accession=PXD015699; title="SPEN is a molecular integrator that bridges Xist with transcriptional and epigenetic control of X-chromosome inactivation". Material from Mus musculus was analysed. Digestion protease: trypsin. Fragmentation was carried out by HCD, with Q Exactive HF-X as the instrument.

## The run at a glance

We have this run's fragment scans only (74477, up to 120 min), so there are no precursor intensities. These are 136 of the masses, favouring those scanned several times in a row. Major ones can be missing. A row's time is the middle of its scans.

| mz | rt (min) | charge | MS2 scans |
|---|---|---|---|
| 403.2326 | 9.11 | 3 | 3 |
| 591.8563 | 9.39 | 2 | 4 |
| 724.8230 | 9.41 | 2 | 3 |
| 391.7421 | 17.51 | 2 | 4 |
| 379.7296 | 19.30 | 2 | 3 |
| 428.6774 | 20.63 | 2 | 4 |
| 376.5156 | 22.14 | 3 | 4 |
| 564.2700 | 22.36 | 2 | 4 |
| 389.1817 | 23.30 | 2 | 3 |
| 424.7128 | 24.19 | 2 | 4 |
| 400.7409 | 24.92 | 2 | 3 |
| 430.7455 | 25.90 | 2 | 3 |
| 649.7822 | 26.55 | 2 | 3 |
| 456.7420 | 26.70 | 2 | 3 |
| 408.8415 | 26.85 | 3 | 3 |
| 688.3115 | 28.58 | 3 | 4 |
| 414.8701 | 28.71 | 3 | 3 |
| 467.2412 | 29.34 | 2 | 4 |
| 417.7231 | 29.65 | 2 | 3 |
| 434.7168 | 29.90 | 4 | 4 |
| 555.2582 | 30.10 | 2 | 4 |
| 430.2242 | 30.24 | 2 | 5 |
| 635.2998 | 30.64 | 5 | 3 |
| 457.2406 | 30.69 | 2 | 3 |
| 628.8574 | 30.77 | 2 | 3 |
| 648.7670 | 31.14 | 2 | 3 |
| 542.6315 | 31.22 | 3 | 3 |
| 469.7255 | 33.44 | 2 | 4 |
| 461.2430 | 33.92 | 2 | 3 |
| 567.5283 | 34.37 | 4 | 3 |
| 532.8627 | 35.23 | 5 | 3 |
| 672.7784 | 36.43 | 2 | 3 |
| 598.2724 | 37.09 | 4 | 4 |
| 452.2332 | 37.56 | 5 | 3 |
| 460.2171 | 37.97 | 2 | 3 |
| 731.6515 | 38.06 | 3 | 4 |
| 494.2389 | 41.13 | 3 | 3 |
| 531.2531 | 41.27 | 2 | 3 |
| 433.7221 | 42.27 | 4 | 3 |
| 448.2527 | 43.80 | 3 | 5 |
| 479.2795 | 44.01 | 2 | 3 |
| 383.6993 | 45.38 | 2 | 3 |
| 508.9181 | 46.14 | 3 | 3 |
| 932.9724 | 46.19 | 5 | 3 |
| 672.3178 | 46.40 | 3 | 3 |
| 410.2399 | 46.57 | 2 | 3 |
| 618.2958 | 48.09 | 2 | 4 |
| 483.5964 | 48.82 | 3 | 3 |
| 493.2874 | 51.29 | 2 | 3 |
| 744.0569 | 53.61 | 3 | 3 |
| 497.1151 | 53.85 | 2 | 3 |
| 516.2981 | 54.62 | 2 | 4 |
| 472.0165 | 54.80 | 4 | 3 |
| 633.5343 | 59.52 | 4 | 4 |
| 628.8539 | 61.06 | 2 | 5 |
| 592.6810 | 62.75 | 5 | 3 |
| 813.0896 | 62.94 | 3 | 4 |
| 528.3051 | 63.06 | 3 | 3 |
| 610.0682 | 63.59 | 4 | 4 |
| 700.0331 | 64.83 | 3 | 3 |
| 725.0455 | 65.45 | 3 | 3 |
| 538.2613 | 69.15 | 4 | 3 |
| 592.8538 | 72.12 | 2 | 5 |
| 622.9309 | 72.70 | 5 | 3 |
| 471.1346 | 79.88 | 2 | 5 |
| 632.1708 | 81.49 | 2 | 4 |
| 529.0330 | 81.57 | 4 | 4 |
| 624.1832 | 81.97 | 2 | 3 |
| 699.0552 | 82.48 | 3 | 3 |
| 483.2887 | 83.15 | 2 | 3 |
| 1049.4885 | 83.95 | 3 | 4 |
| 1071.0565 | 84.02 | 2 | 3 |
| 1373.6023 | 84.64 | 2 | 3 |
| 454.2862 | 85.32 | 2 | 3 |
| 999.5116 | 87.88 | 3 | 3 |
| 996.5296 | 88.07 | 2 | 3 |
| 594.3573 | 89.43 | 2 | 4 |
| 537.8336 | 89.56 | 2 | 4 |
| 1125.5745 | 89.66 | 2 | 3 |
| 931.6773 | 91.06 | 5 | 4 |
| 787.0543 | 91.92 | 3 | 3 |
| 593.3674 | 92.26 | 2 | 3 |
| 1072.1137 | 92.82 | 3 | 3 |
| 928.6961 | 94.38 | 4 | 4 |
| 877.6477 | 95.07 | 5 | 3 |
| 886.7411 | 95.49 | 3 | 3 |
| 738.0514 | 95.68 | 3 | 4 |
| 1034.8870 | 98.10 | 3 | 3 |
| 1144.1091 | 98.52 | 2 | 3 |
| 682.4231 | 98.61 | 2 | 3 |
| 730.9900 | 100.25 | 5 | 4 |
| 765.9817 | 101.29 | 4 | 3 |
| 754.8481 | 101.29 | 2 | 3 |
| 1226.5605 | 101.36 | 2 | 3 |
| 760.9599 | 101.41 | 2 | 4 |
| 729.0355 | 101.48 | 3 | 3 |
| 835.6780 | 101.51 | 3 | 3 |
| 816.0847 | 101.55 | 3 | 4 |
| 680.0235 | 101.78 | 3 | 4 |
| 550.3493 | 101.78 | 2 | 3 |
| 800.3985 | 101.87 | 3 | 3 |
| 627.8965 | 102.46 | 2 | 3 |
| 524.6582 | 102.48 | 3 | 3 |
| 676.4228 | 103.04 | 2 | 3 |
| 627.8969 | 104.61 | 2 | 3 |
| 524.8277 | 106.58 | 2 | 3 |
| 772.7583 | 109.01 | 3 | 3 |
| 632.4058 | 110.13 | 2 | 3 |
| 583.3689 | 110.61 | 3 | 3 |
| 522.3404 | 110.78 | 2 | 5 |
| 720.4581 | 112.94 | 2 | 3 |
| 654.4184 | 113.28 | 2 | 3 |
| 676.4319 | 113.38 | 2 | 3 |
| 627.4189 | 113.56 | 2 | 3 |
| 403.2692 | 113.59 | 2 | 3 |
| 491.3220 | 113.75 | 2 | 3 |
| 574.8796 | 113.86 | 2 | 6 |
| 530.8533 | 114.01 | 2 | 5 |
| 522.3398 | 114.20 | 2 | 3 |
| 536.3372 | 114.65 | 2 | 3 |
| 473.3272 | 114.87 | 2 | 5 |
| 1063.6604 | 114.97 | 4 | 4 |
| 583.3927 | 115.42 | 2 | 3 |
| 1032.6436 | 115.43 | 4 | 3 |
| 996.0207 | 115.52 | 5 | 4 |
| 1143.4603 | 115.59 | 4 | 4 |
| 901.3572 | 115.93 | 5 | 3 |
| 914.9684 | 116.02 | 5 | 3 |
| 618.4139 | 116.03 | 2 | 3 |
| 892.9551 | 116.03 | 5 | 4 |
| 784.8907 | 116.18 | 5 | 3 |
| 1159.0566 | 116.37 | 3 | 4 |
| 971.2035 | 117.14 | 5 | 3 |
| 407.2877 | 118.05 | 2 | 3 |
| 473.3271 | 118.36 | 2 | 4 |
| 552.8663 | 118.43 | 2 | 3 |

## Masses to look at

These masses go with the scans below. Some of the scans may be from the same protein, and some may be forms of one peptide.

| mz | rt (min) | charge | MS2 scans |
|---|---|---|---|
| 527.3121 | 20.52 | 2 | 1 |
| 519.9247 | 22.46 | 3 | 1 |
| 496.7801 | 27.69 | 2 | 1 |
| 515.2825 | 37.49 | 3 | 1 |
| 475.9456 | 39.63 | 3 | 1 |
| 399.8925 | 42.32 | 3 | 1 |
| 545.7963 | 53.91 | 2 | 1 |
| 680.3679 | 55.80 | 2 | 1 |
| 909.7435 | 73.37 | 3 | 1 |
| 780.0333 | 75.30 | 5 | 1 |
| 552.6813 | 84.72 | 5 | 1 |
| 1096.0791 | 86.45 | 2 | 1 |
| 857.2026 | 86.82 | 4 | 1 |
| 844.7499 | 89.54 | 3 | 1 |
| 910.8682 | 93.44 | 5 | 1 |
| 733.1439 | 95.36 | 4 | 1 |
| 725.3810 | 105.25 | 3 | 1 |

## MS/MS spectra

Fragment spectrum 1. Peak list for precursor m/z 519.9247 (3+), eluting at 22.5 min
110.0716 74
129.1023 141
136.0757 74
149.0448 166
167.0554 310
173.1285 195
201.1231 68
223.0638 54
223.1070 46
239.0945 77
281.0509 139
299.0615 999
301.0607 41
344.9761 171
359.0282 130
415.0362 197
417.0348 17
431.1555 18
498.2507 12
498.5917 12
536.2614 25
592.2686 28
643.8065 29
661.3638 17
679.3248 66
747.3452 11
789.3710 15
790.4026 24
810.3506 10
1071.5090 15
Best candidate: SLASQSSDDHLNKR, 0.60 / another sequence or form, 0.40
Source protein: Nuclear envelope pore membrane protein POM 121 (Pom121, Q8K3Z9), if the peptide is right
Matched peaks: a2 173.1285 | imm H 110.0716 | b2 201.1231 | y12²⁺ 679.3248 | y11²⁺ 643.8065 | y9²⁺ 536.2614 | y9 1071.5090

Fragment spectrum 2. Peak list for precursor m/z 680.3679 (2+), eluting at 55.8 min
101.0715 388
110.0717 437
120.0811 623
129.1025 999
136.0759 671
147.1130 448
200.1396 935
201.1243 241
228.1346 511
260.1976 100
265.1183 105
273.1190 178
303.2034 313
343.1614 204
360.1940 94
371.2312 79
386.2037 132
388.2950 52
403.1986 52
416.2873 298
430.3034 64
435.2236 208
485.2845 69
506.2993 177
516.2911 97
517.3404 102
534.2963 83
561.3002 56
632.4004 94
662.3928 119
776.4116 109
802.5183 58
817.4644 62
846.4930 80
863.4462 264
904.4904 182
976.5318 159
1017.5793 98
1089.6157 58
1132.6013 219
Best candidate: NLDLSWNELKK, 0.99
Source protein: Nuclear pore complex protein Nup160 (Nup160, Q9Z0W3)
Matched peaks: y1-H2O 129.1025 | a2 200.1396 | b2 228.1346 | y1 147.1130 | y9 1132.6013 | b3 343.1614 | y7 904.4904 | y4 517.3404 | y8 1017.5793 | int. ELK 371.2312 | y6 817.4644 | y3 388.2950

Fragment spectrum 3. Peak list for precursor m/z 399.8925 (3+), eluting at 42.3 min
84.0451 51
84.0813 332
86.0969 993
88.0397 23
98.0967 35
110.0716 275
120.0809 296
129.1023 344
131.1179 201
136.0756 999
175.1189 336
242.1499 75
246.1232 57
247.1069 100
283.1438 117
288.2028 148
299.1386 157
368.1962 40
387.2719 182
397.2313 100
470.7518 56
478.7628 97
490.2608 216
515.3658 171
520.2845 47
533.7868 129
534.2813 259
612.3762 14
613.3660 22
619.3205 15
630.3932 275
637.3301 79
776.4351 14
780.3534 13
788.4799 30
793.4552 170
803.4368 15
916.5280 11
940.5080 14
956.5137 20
Best candidate: LQYYDKVLR, 0.99
Source protein: Nuclear pore complex protein Nup160 (Nup160, Q9Z0W3)
Matched peaks: imm Y 136.0756 | imm L/I 86.0969 | y1 175.1189 | imm K-NH3 84.0813 | y5 630.3932 | y8-NH3²⁺ 534.2813 | y3 387.2719 | y4 515.3658 | y6 793.4552 | y2 288.2028 | y8-H2O²⁺ 533.7868 | y6²⁺ 397.2313 | y7²⁺ 478.7628 | b2 242.1499 | imm Q-NH3 84.0451 | imm D 88.0397 | y5-NH3 613.3660 | y7 956.5137 | y5-H2O 612.3762 | y6-NH3 776.4351

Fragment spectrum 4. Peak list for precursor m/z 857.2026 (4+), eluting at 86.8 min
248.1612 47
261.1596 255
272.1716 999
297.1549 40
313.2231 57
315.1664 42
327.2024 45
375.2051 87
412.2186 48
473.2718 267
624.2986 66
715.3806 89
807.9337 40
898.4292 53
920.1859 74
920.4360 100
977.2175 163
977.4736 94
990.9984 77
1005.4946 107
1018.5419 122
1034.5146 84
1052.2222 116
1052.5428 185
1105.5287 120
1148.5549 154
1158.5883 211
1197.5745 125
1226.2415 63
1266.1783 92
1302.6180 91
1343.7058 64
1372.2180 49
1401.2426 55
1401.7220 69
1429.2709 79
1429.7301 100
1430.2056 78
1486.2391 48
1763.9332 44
Best candidate: SPLGGPDPAELLLMGSYLGKPGPPEPALRQDPR, 0.60 / another sequence or form, 0.40
Source protein: Nuclear envelope pore membrane protein POM 121 (Pom121, Q8K3Z9), if the peptide is right
Matched peaks: y2 272.1716 | b31³⁺ 1052.2222 | y13²⁺ 715.3806 | b11 1034.5146 | b7 624.2986 | b5 412.2186 | y15²⁺ 807.9337

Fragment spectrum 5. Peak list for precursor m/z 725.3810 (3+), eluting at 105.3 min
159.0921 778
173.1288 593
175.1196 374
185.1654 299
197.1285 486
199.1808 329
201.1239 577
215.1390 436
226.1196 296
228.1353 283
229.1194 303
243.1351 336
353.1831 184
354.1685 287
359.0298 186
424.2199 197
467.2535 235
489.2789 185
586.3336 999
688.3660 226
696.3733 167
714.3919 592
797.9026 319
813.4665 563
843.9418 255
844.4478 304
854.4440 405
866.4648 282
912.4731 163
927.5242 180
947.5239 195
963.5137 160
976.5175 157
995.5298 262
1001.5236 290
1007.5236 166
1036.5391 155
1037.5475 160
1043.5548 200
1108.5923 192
Best candidate: [Gln->pyro-Glu]-QIEILELEDLEKEYSLAR, 0.90
Source protein: Nuclear pore complex protein Nup160 (Nup160, Q9Z0W3)
Matched peaks: a2 197.1285 | y14²⁺ 854.4440 | y1 175.1196 | y13²⁺ 797.9026 | b3 354.1685 | y7 866.4648 | y8 995.5298 | b4 467.2535 | y17³⁺ 688.3660 | y9 1108.5923

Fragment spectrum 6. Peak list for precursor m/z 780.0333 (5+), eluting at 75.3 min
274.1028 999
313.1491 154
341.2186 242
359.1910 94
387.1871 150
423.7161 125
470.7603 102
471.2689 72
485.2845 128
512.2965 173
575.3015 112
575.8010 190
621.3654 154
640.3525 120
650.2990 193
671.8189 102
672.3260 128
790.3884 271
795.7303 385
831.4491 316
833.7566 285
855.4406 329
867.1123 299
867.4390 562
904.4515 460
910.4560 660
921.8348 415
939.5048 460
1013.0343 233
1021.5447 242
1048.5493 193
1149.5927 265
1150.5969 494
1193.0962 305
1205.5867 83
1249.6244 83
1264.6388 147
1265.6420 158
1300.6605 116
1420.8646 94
Best candidate: LKFQNYNILPGGVHVSETQNHVIILILTNQTVHR, 0.60 / another sequence or form, 0.40
Source protein: Nuclear pore complex protein Nup160 (Nup160, Q9Z0W3), if the peptide is right
Matched peaks: y7 855.4406 | b8 1021.5447 | y4 512.2965 | y5 640.3525 | y12 1420.8646

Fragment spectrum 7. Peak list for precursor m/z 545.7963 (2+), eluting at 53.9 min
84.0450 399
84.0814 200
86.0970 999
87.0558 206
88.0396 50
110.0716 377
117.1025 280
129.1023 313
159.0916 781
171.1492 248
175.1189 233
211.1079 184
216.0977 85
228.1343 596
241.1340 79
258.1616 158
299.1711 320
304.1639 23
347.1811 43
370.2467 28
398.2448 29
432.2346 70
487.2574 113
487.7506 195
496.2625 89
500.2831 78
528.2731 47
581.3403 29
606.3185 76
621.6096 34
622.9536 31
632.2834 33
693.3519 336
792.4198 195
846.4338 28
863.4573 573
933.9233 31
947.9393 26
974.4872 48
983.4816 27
Best candidate: VQAVSSSKER, 0.99
Source protein: Histone H1.1 (H1-1, P43275)
Matched peaks: b2 228.1343 | y8 863.4573 | imm E-H2O 84.0450 | y6 693.3519 | b3 299.1711 | y1 175.1189 | imm K-NH3 84.0814 | y9-NH3²⁺ 487.7506 | y7 792.4198 | b2-NH3 211.1079 | y9-H2O²⁺ 487.2574 | y9²⁺ 496.2625 | y5 606.3185 | y8²⁺ 432.2346 | y9-NH3 974.4872 | y6²⁺ 347.1811 | y8-NH3 846.4338 | y2 304.1639

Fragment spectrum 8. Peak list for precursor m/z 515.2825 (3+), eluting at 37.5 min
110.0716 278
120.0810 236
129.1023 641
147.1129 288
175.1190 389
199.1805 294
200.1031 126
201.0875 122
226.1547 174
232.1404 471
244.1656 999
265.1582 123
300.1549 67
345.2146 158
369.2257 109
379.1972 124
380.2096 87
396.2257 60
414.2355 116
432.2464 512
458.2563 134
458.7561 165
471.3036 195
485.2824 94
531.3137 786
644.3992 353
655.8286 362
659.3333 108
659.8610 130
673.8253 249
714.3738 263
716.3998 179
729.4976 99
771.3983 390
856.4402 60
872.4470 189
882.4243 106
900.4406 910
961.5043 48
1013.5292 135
Best candidate: LIRSEDGEIVSTPK, 0.99
Source protein: Nuclear pore complex protein Nup160 (Nup160, Q9Z0W3)
Matched peaks: y2 244.1656 | b8 900.4406 | y5 531.3137 | y1-H2O 129.1023 | y4 432.2464 | b7 771.3983 | y6 644.3992 | a2 199.1805 | y1 147.1129 | b6 714.3738 | a8 872.4470 | y2-H2O 226.1547 | y3 345.2146 | b9 1013.5292 | y4-H2O 414.2355 | y12²⁺ 659.3333 | b8-H2O 882.4243 | int. GEI 300.1549

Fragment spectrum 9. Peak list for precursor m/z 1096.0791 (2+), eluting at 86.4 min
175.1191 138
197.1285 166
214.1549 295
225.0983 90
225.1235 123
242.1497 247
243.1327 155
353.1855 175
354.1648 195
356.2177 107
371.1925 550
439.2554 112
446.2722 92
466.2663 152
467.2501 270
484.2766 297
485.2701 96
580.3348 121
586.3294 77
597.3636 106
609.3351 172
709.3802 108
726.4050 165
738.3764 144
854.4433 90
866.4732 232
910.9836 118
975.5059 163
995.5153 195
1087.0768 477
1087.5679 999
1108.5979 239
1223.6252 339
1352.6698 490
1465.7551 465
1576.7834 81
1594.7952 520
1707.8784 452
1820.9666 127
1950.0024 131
Relative to scan 5, the neutral mass is about 17.02 Da heavier. Shared peaks include that scan's y1, y7, y8, y9 and y14²⁺. Moved by the same mass: that scan's b3 to 371.1925, b4 to 484.2766.
Best candidate: QIEILELEDLEKEYSLAR, 0.99
Source protein: Nuclear pore complex protein Nup160 (Nup160, Q9Z0W3)
Matched peaks: precursor-NH3²⁺ 1087.5679 | b3 371.1925 | y13 1594.7952 | y11 1352.6698 | precursor-H2O²⁺ 1087.0768 | y12 1465.7551 | y14 1707.8784 | y10 1223.6252 | b4 484.2766 | a2 214.1549 | b4-NH3 467.2501 | b2 242.1497 | y9 1108.5979 | y7 866.4732 | b3-NH3 354.1648 | y8 995.5153 | b3-H2O 353.1855 | y5 609.3351 | b6 726.4050 | y16²⁺ 975.5059 | int. IE 243.1327 | b4-H2O 466.2663 | y6 738.3764 | y1 175.1191 | y16 1950.0024 | y15 1820.9666 | b2-NH3 225.1235 | b5-NH3 580.3348 | y15²⁺ 910.9836 | b6-NH3 709.3802 | int. IEI 356.2177 | b5 597.3636 | y4 446.2722 | y14²⁺ 854.4433 | y13-H2O 1576.7834

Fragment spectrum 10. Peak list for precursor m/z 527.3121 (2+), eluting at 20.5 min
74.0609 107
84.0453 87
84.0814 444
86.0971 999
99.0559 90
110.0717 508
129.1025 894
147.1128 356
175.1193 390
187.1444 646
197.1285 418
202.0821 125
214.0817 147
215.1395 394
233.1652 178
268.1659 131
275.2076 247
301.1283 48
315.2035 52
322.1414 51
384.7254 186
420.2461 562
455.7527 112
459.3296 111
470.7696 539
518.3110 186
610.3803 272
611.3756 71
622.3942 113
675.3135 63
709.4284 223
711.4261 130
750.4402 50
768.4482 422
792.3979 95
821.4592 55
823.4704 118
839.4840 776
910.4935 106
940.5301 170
Best candidate: LTAGTGHKLR, 0.99
Source protein: Nuclear pore complex protein Nup160 (Nup160, Q9Z0W3)
Matched peaks: imm L/I 86.0971 | y8 839.4840 | a2 187.1444 | y8²⁺ 420.2461 | y9²⁺ 470.7696 | imm H 110.0717 | imm K-NH3 84.0814 | y7 768.4482 | b2-H2O 197.1285 | b2 215.1395 | y1 175.1193 | y5 610.3803 | y7²⁺ 384.7254 | precursor-H2O²⁺ 518.3110 | y9 940.5301 | b3-H2O 268.1659 | y6 711.4261 | imm T 74.0609 | y7-H2O 750.4402
Probably co-isolated: GSSNSYAIKK/2 at m/z 527.78, with y1 147.1128 | y2 275.2076 | y4 459.3296 | y5 622.3942 | y6 709.4284 | y7 823.4704 | y8 910.4935

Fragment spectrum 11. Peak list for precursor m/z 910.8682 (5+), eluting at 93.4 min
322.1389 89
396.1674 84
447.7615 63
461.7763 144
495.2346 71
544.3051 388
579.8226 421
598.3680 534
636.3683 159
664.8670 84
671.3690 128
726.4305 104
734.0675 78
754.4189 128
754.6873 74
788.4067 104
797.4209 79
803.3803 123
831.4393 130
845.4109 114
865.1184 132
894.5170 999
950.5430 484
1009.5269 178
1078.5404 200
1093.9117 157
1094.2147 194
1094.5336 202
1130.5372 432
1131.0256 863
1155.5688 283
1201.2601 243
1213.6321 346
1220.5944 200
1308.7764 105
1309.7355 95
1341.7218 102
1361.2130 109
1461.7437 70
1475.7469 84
Best candidate: LQEIRNPVHAIGLLIREMDYETEVEMEKGFDPAQPLNVR, 0.90
Source protein: Nuclear pore complex protein Nup160 (Nup160, Q9Z0W3)
Matched peaks: y8 894.5170 | y5 598.3680 | b8 950.5430 | b10²⁺ 579.8226 | b9²⁺ 544.3051 | y11 1213.6321 | b11²⁺ 636.3683 | y12²⁺ 671.3690 | b6 754.4189 | b23²⁺ 1361.2130 | y6 726.4305 | y12 1341.7218 | y8²⁺ 447.7615

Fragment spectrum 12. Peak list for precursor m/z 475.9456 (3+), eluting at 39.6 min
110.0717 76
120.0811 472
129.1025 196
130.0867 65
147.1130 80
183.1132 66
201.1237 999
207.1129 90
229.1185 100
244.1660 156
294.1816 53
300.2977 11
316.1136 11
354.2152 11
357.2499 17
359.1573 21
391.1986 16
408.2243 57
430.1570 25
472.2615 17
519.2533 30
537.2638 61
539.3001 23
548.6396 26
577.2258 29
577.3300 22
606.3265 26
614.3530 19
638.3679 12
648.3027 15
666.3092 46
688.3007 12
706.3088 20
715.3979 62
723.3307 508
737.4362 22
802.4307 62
Best candidate: KQIISHLFSQPK, 0.90
Source protein: Nuclear pore complex protein Nup160 (Nup160, Q9Z0W3)
Matched peaks: b2-H2O²⁺ 120.0811 | y1-H2O 129.1025 | y2 244.1660 | y1 147.1130 | imm H 110.0717 | y1-NH3 130.0867 | y5 606.3265 | b6²⁺ 354.2152

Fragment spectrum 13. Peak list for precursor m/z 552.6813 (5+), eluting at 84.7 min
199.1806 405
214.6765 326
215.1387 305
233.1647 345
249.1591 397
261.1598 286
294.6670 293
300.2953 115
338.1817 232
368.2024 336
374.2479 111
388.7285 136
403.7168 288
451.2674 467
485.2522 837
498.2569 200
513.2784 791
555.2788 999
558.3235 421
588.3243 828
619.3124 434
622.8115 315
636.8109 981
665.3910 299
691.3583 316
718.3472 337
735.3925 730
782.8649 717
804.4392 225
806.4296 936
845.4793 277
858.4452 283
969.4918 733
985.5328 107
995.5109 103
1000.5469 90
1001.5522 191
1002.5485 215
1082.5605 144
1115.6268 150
Best candidate: ARAVDLMTHNYYELLYAFHIYR, 0.99
Source protein: Nuclear pore complex protein Nup160 (Nup160, Q9Z0W3)
Matched peaks: b10²⁺ 555.2788 | b11²⁺ 636.8109 | y6 806.4296 | y7²⁺ 485.2522 | y4 588.3243 | b5 513.2784 | y7 969.4918 | y5 735.3925 | b13²⁺ 782.8649 | y3 451.2674 | b12²⁺ 718.3472 | y5²⁺ 368.2024 | y4²⁺ 294.6670 | y6²⁺ 403.7168 | b8 858.4452 | y2 338.1817 | b9²⁺ 498.2569 | y8 1082.5605 | b9 995.5109

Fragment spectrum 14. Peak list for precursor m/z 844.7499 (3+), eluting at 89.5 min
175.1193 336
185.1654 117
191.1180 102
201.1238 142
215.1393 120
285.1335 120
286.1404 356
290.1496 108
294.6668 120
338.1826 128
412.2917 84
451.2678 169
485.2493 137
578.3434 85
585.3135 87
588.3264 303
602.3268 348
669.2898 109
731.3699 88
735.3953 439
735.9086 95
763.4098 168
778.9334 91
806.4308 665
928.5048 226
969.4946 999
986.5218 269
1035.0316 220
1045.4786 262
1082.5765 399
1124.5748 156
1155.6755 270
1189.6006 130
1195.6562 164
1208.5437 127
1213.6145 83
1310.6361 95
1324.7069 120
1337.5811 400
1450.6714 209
Relative to scan 13, this peptide measures about 227.14 Da lighter. Shared peaks include scan 13's y3, y4, y4²⁺, y5, y6, y7, y7²⁺ and y8. Moved by the same mass, divided by the ion's charge: that scan's b5 to 286.1404 (b3 here), b13²⁺ to 669.2898 (b11²⁺ here).
Best candidate: AVDLMTHNYYELLYAFHIYR, 0.99
Source protein: Nuclear pore complex protein Nup160 (Nup160, Q9Z0W3)
Matched peaks: y7 969.4946 | y6 806.4308 | y5 735.3953 | b11 1337.5811 | y8 1082.5765 | b3 286.1404 | y1 175.1193 | y4 588.3264 | b9 1045.4786 | b12 1450.6714 | y3 451.2678 | y9 1195.6562 | y7²⁺ 485.2493 | y2 338.1826 | b10 1208.5437 | y4²⁺ 294.6668 | y10 1324.7069 | int. FH 285.1335 | b11²⁺ 669.2898

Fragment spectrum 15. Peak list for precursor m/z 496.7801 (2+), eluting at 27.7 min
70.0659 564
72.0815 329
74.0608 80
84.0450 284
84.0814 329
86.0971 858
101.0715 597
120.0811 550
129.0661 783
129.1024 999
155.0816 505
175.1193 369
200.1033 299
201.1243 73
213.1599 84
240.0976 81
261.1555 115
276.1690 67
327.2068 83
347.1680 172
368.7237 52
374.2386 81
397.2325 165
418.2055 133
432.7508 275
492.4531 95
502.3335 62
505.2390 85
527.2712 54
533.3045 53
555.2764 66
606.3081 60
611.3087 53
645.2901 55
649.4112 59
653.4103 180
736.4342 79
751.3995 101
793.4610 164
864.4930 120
Best candidate: GAAGSFKLNK, 0.99
Source protein: Histone H1.1 (H1-1, P43275)
Matched peaks: y1-H2O 129.1024 | imm L/I 86.0971 | b2 129.0661 | a2 101.0715 | imm F 120.0811 | imm K-NH3 84.0814 | b3 200.1033 | y8²⁺ 432.7508 | y7²⁺ 397.2325 | y7 793.4610 | y8 864.4930 | y2 261.1555 | y3 374.2386 | y6 736.4342 | int. FK 276.1690 | y4 502.3335 | y5 649.4112 | y6²⁺ 368.7237

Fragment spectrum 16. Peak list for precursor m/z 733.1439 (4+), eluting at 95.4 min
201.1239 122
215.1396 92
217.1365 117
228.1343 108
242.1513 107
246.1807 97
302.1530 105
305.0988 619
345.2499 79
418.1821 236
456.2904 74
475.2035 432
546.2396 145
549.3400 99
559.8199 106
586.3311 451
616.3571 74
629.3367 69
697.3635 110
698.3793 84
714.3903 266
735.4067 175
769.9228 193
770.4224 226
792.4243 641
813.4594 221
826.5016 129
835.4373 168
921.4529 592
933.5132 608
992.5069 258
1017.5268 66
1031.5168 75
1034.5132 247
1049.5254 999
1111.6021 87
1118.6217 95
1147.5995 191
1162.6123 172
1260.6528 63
Best candidate: SPLGGPDPAELLLMGSYLGKPGPPEPALR, 0.90
Source protein: Nuclear envelope pore membrane protein POM 121 (Pom121, Q8K3Z9)
Matched peaks: y9 933.5132 | b11 1034.5132 | y15²⁺ isotope 770.4224 | y15²⁺ 769.9228 | b12 1147.5995 | y16²⁺ 835.4373 | y11²⁺ 559.8199 | y11 1118.6217 | y4 456.2904 | y12²⁺ 616.3571

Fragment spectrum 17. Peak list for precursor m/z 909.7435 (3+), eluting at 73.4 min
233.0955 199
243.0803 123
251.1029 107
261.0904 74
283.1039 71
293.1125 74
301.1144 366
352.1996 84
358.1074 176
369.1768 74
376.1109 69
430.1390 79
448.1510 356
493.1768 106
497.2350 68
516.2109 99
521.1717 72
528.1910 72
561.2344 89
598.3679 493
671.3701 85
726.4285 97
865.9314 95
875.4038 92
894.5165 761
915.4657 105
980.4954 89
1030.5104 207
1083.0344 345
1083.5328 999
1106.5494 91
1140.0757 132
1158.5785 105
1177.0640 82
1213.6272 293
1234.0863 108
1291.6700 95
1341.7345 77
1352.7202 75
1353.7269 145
Against scan 11, this peptide measures about 1823.10 Da lighter. Shared peaks include that scan's y5, y6, y8, y11, y12 and y12²⁺.
Best candidate: EMDYETEVEMEKGFDPAQPLNVR, 0.90
Source protein: Nuclear pore complex protein Nup160 (Nup160, Q9Z0W3)
Matched peaks: y8 894.5165 | y5 598.3679 | y11 1213.6272 | y18²⁺ 1030.5104 | a2 233.0955 | b3-H2O 358.1074 | b2-H2O 243.0803 | y21²⁺ 1234.0863 | y16²⁺ 915.4657 | y6 726.4285 | y15²⁺ 865.9314 | y12²⁺ 671.3701 | y12 1341.7345 | b2 261.0904 | int. YE 293.1125 | b4-H2O 521.1717
Probably co-isolated: DGQM[Oxidation]LPGEDEPLHALVTANTMENVK/3 at m/z 909.10, with b3 301.1144 | b4 448.1510 | b5 561.2344 | y10 1106.5494

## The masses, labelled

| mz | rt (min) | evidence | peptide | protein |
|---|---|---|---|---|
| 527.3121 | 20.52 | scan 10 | LTAGTGHKLR | Nup160 |
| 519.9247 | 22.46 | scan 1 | SLASQSSDDHLNKR (uncertain) | Pom121, if the peptide is right |
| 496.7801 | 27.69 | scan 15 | GAAGSFKLNK | H1-1 |
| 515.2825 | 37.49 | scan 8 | LIRSEDGEIVSTPK | Nup160 |
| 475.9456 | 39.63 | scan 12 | KQIISHLFSQPK | Nup160 |
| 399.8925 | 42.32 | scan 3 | LQYYDKVLR | Nup160 |
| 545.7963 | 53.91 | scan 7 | VQAVSSSKER | H1-1 |
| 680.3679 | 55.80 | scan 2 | NLDLSWNELKK | Nup160 |
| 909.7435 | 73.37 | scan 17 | EMDYETEVEMEKGFDPAQPLNVR | Nup160 |
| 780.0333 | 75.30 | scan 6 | LKFQNYNILPGGVHVSETQNHVIILILTNQTVHR (uncertain) | Nup160, if the peptide is right |
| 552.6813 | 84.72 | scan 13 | ARAVDLMTHNYYELLYAFHIYR | Nup160 |
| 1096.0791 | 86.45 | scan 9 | QIEILELEDLEKEYSLAR | Nup160 |
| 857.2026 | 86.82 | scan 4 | SPLGGPDPAELLLMGSYLGKPGPPEPALRQDPR (uncertain) | Pom121, if the peptide is right |
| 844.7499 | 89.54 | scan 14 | AVDLMTHNYYELLYAFHIYR | Nup160 |
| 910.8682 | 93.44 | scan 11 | LQEIRNPVHAIGLLIREMDYETEVEMEKGFDPAQPLNVR | Nup160 |
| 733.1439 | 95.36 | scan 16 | SPLGGPDPAELLLMGSYLGKPGPPEPALR | Pom121 |
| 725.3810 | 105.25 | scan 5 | [Gln->pyro-Glu]-QIEILELEDLEKEYSLAR | Nup160 |

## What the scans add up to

- Scans 2, 3, 5, 8, 9, 10, 11, 12, 13, 14 and 17: 10 peptides of Nuclear pore complex protein Nup160 (Nup160, Q9Z0W3). These scans cover residues 302-311, 452-462, 628-666, 799-810, 912-934, 1036-1057 and 1140-1157 of its 1402 residues. Scan 6 may belong here too.
- Scans 7 and 15: 2 peptides of Histone H1.1 (H1-1, P43275). These scans cover residues 47-56 and 102-111 of its 213 residues.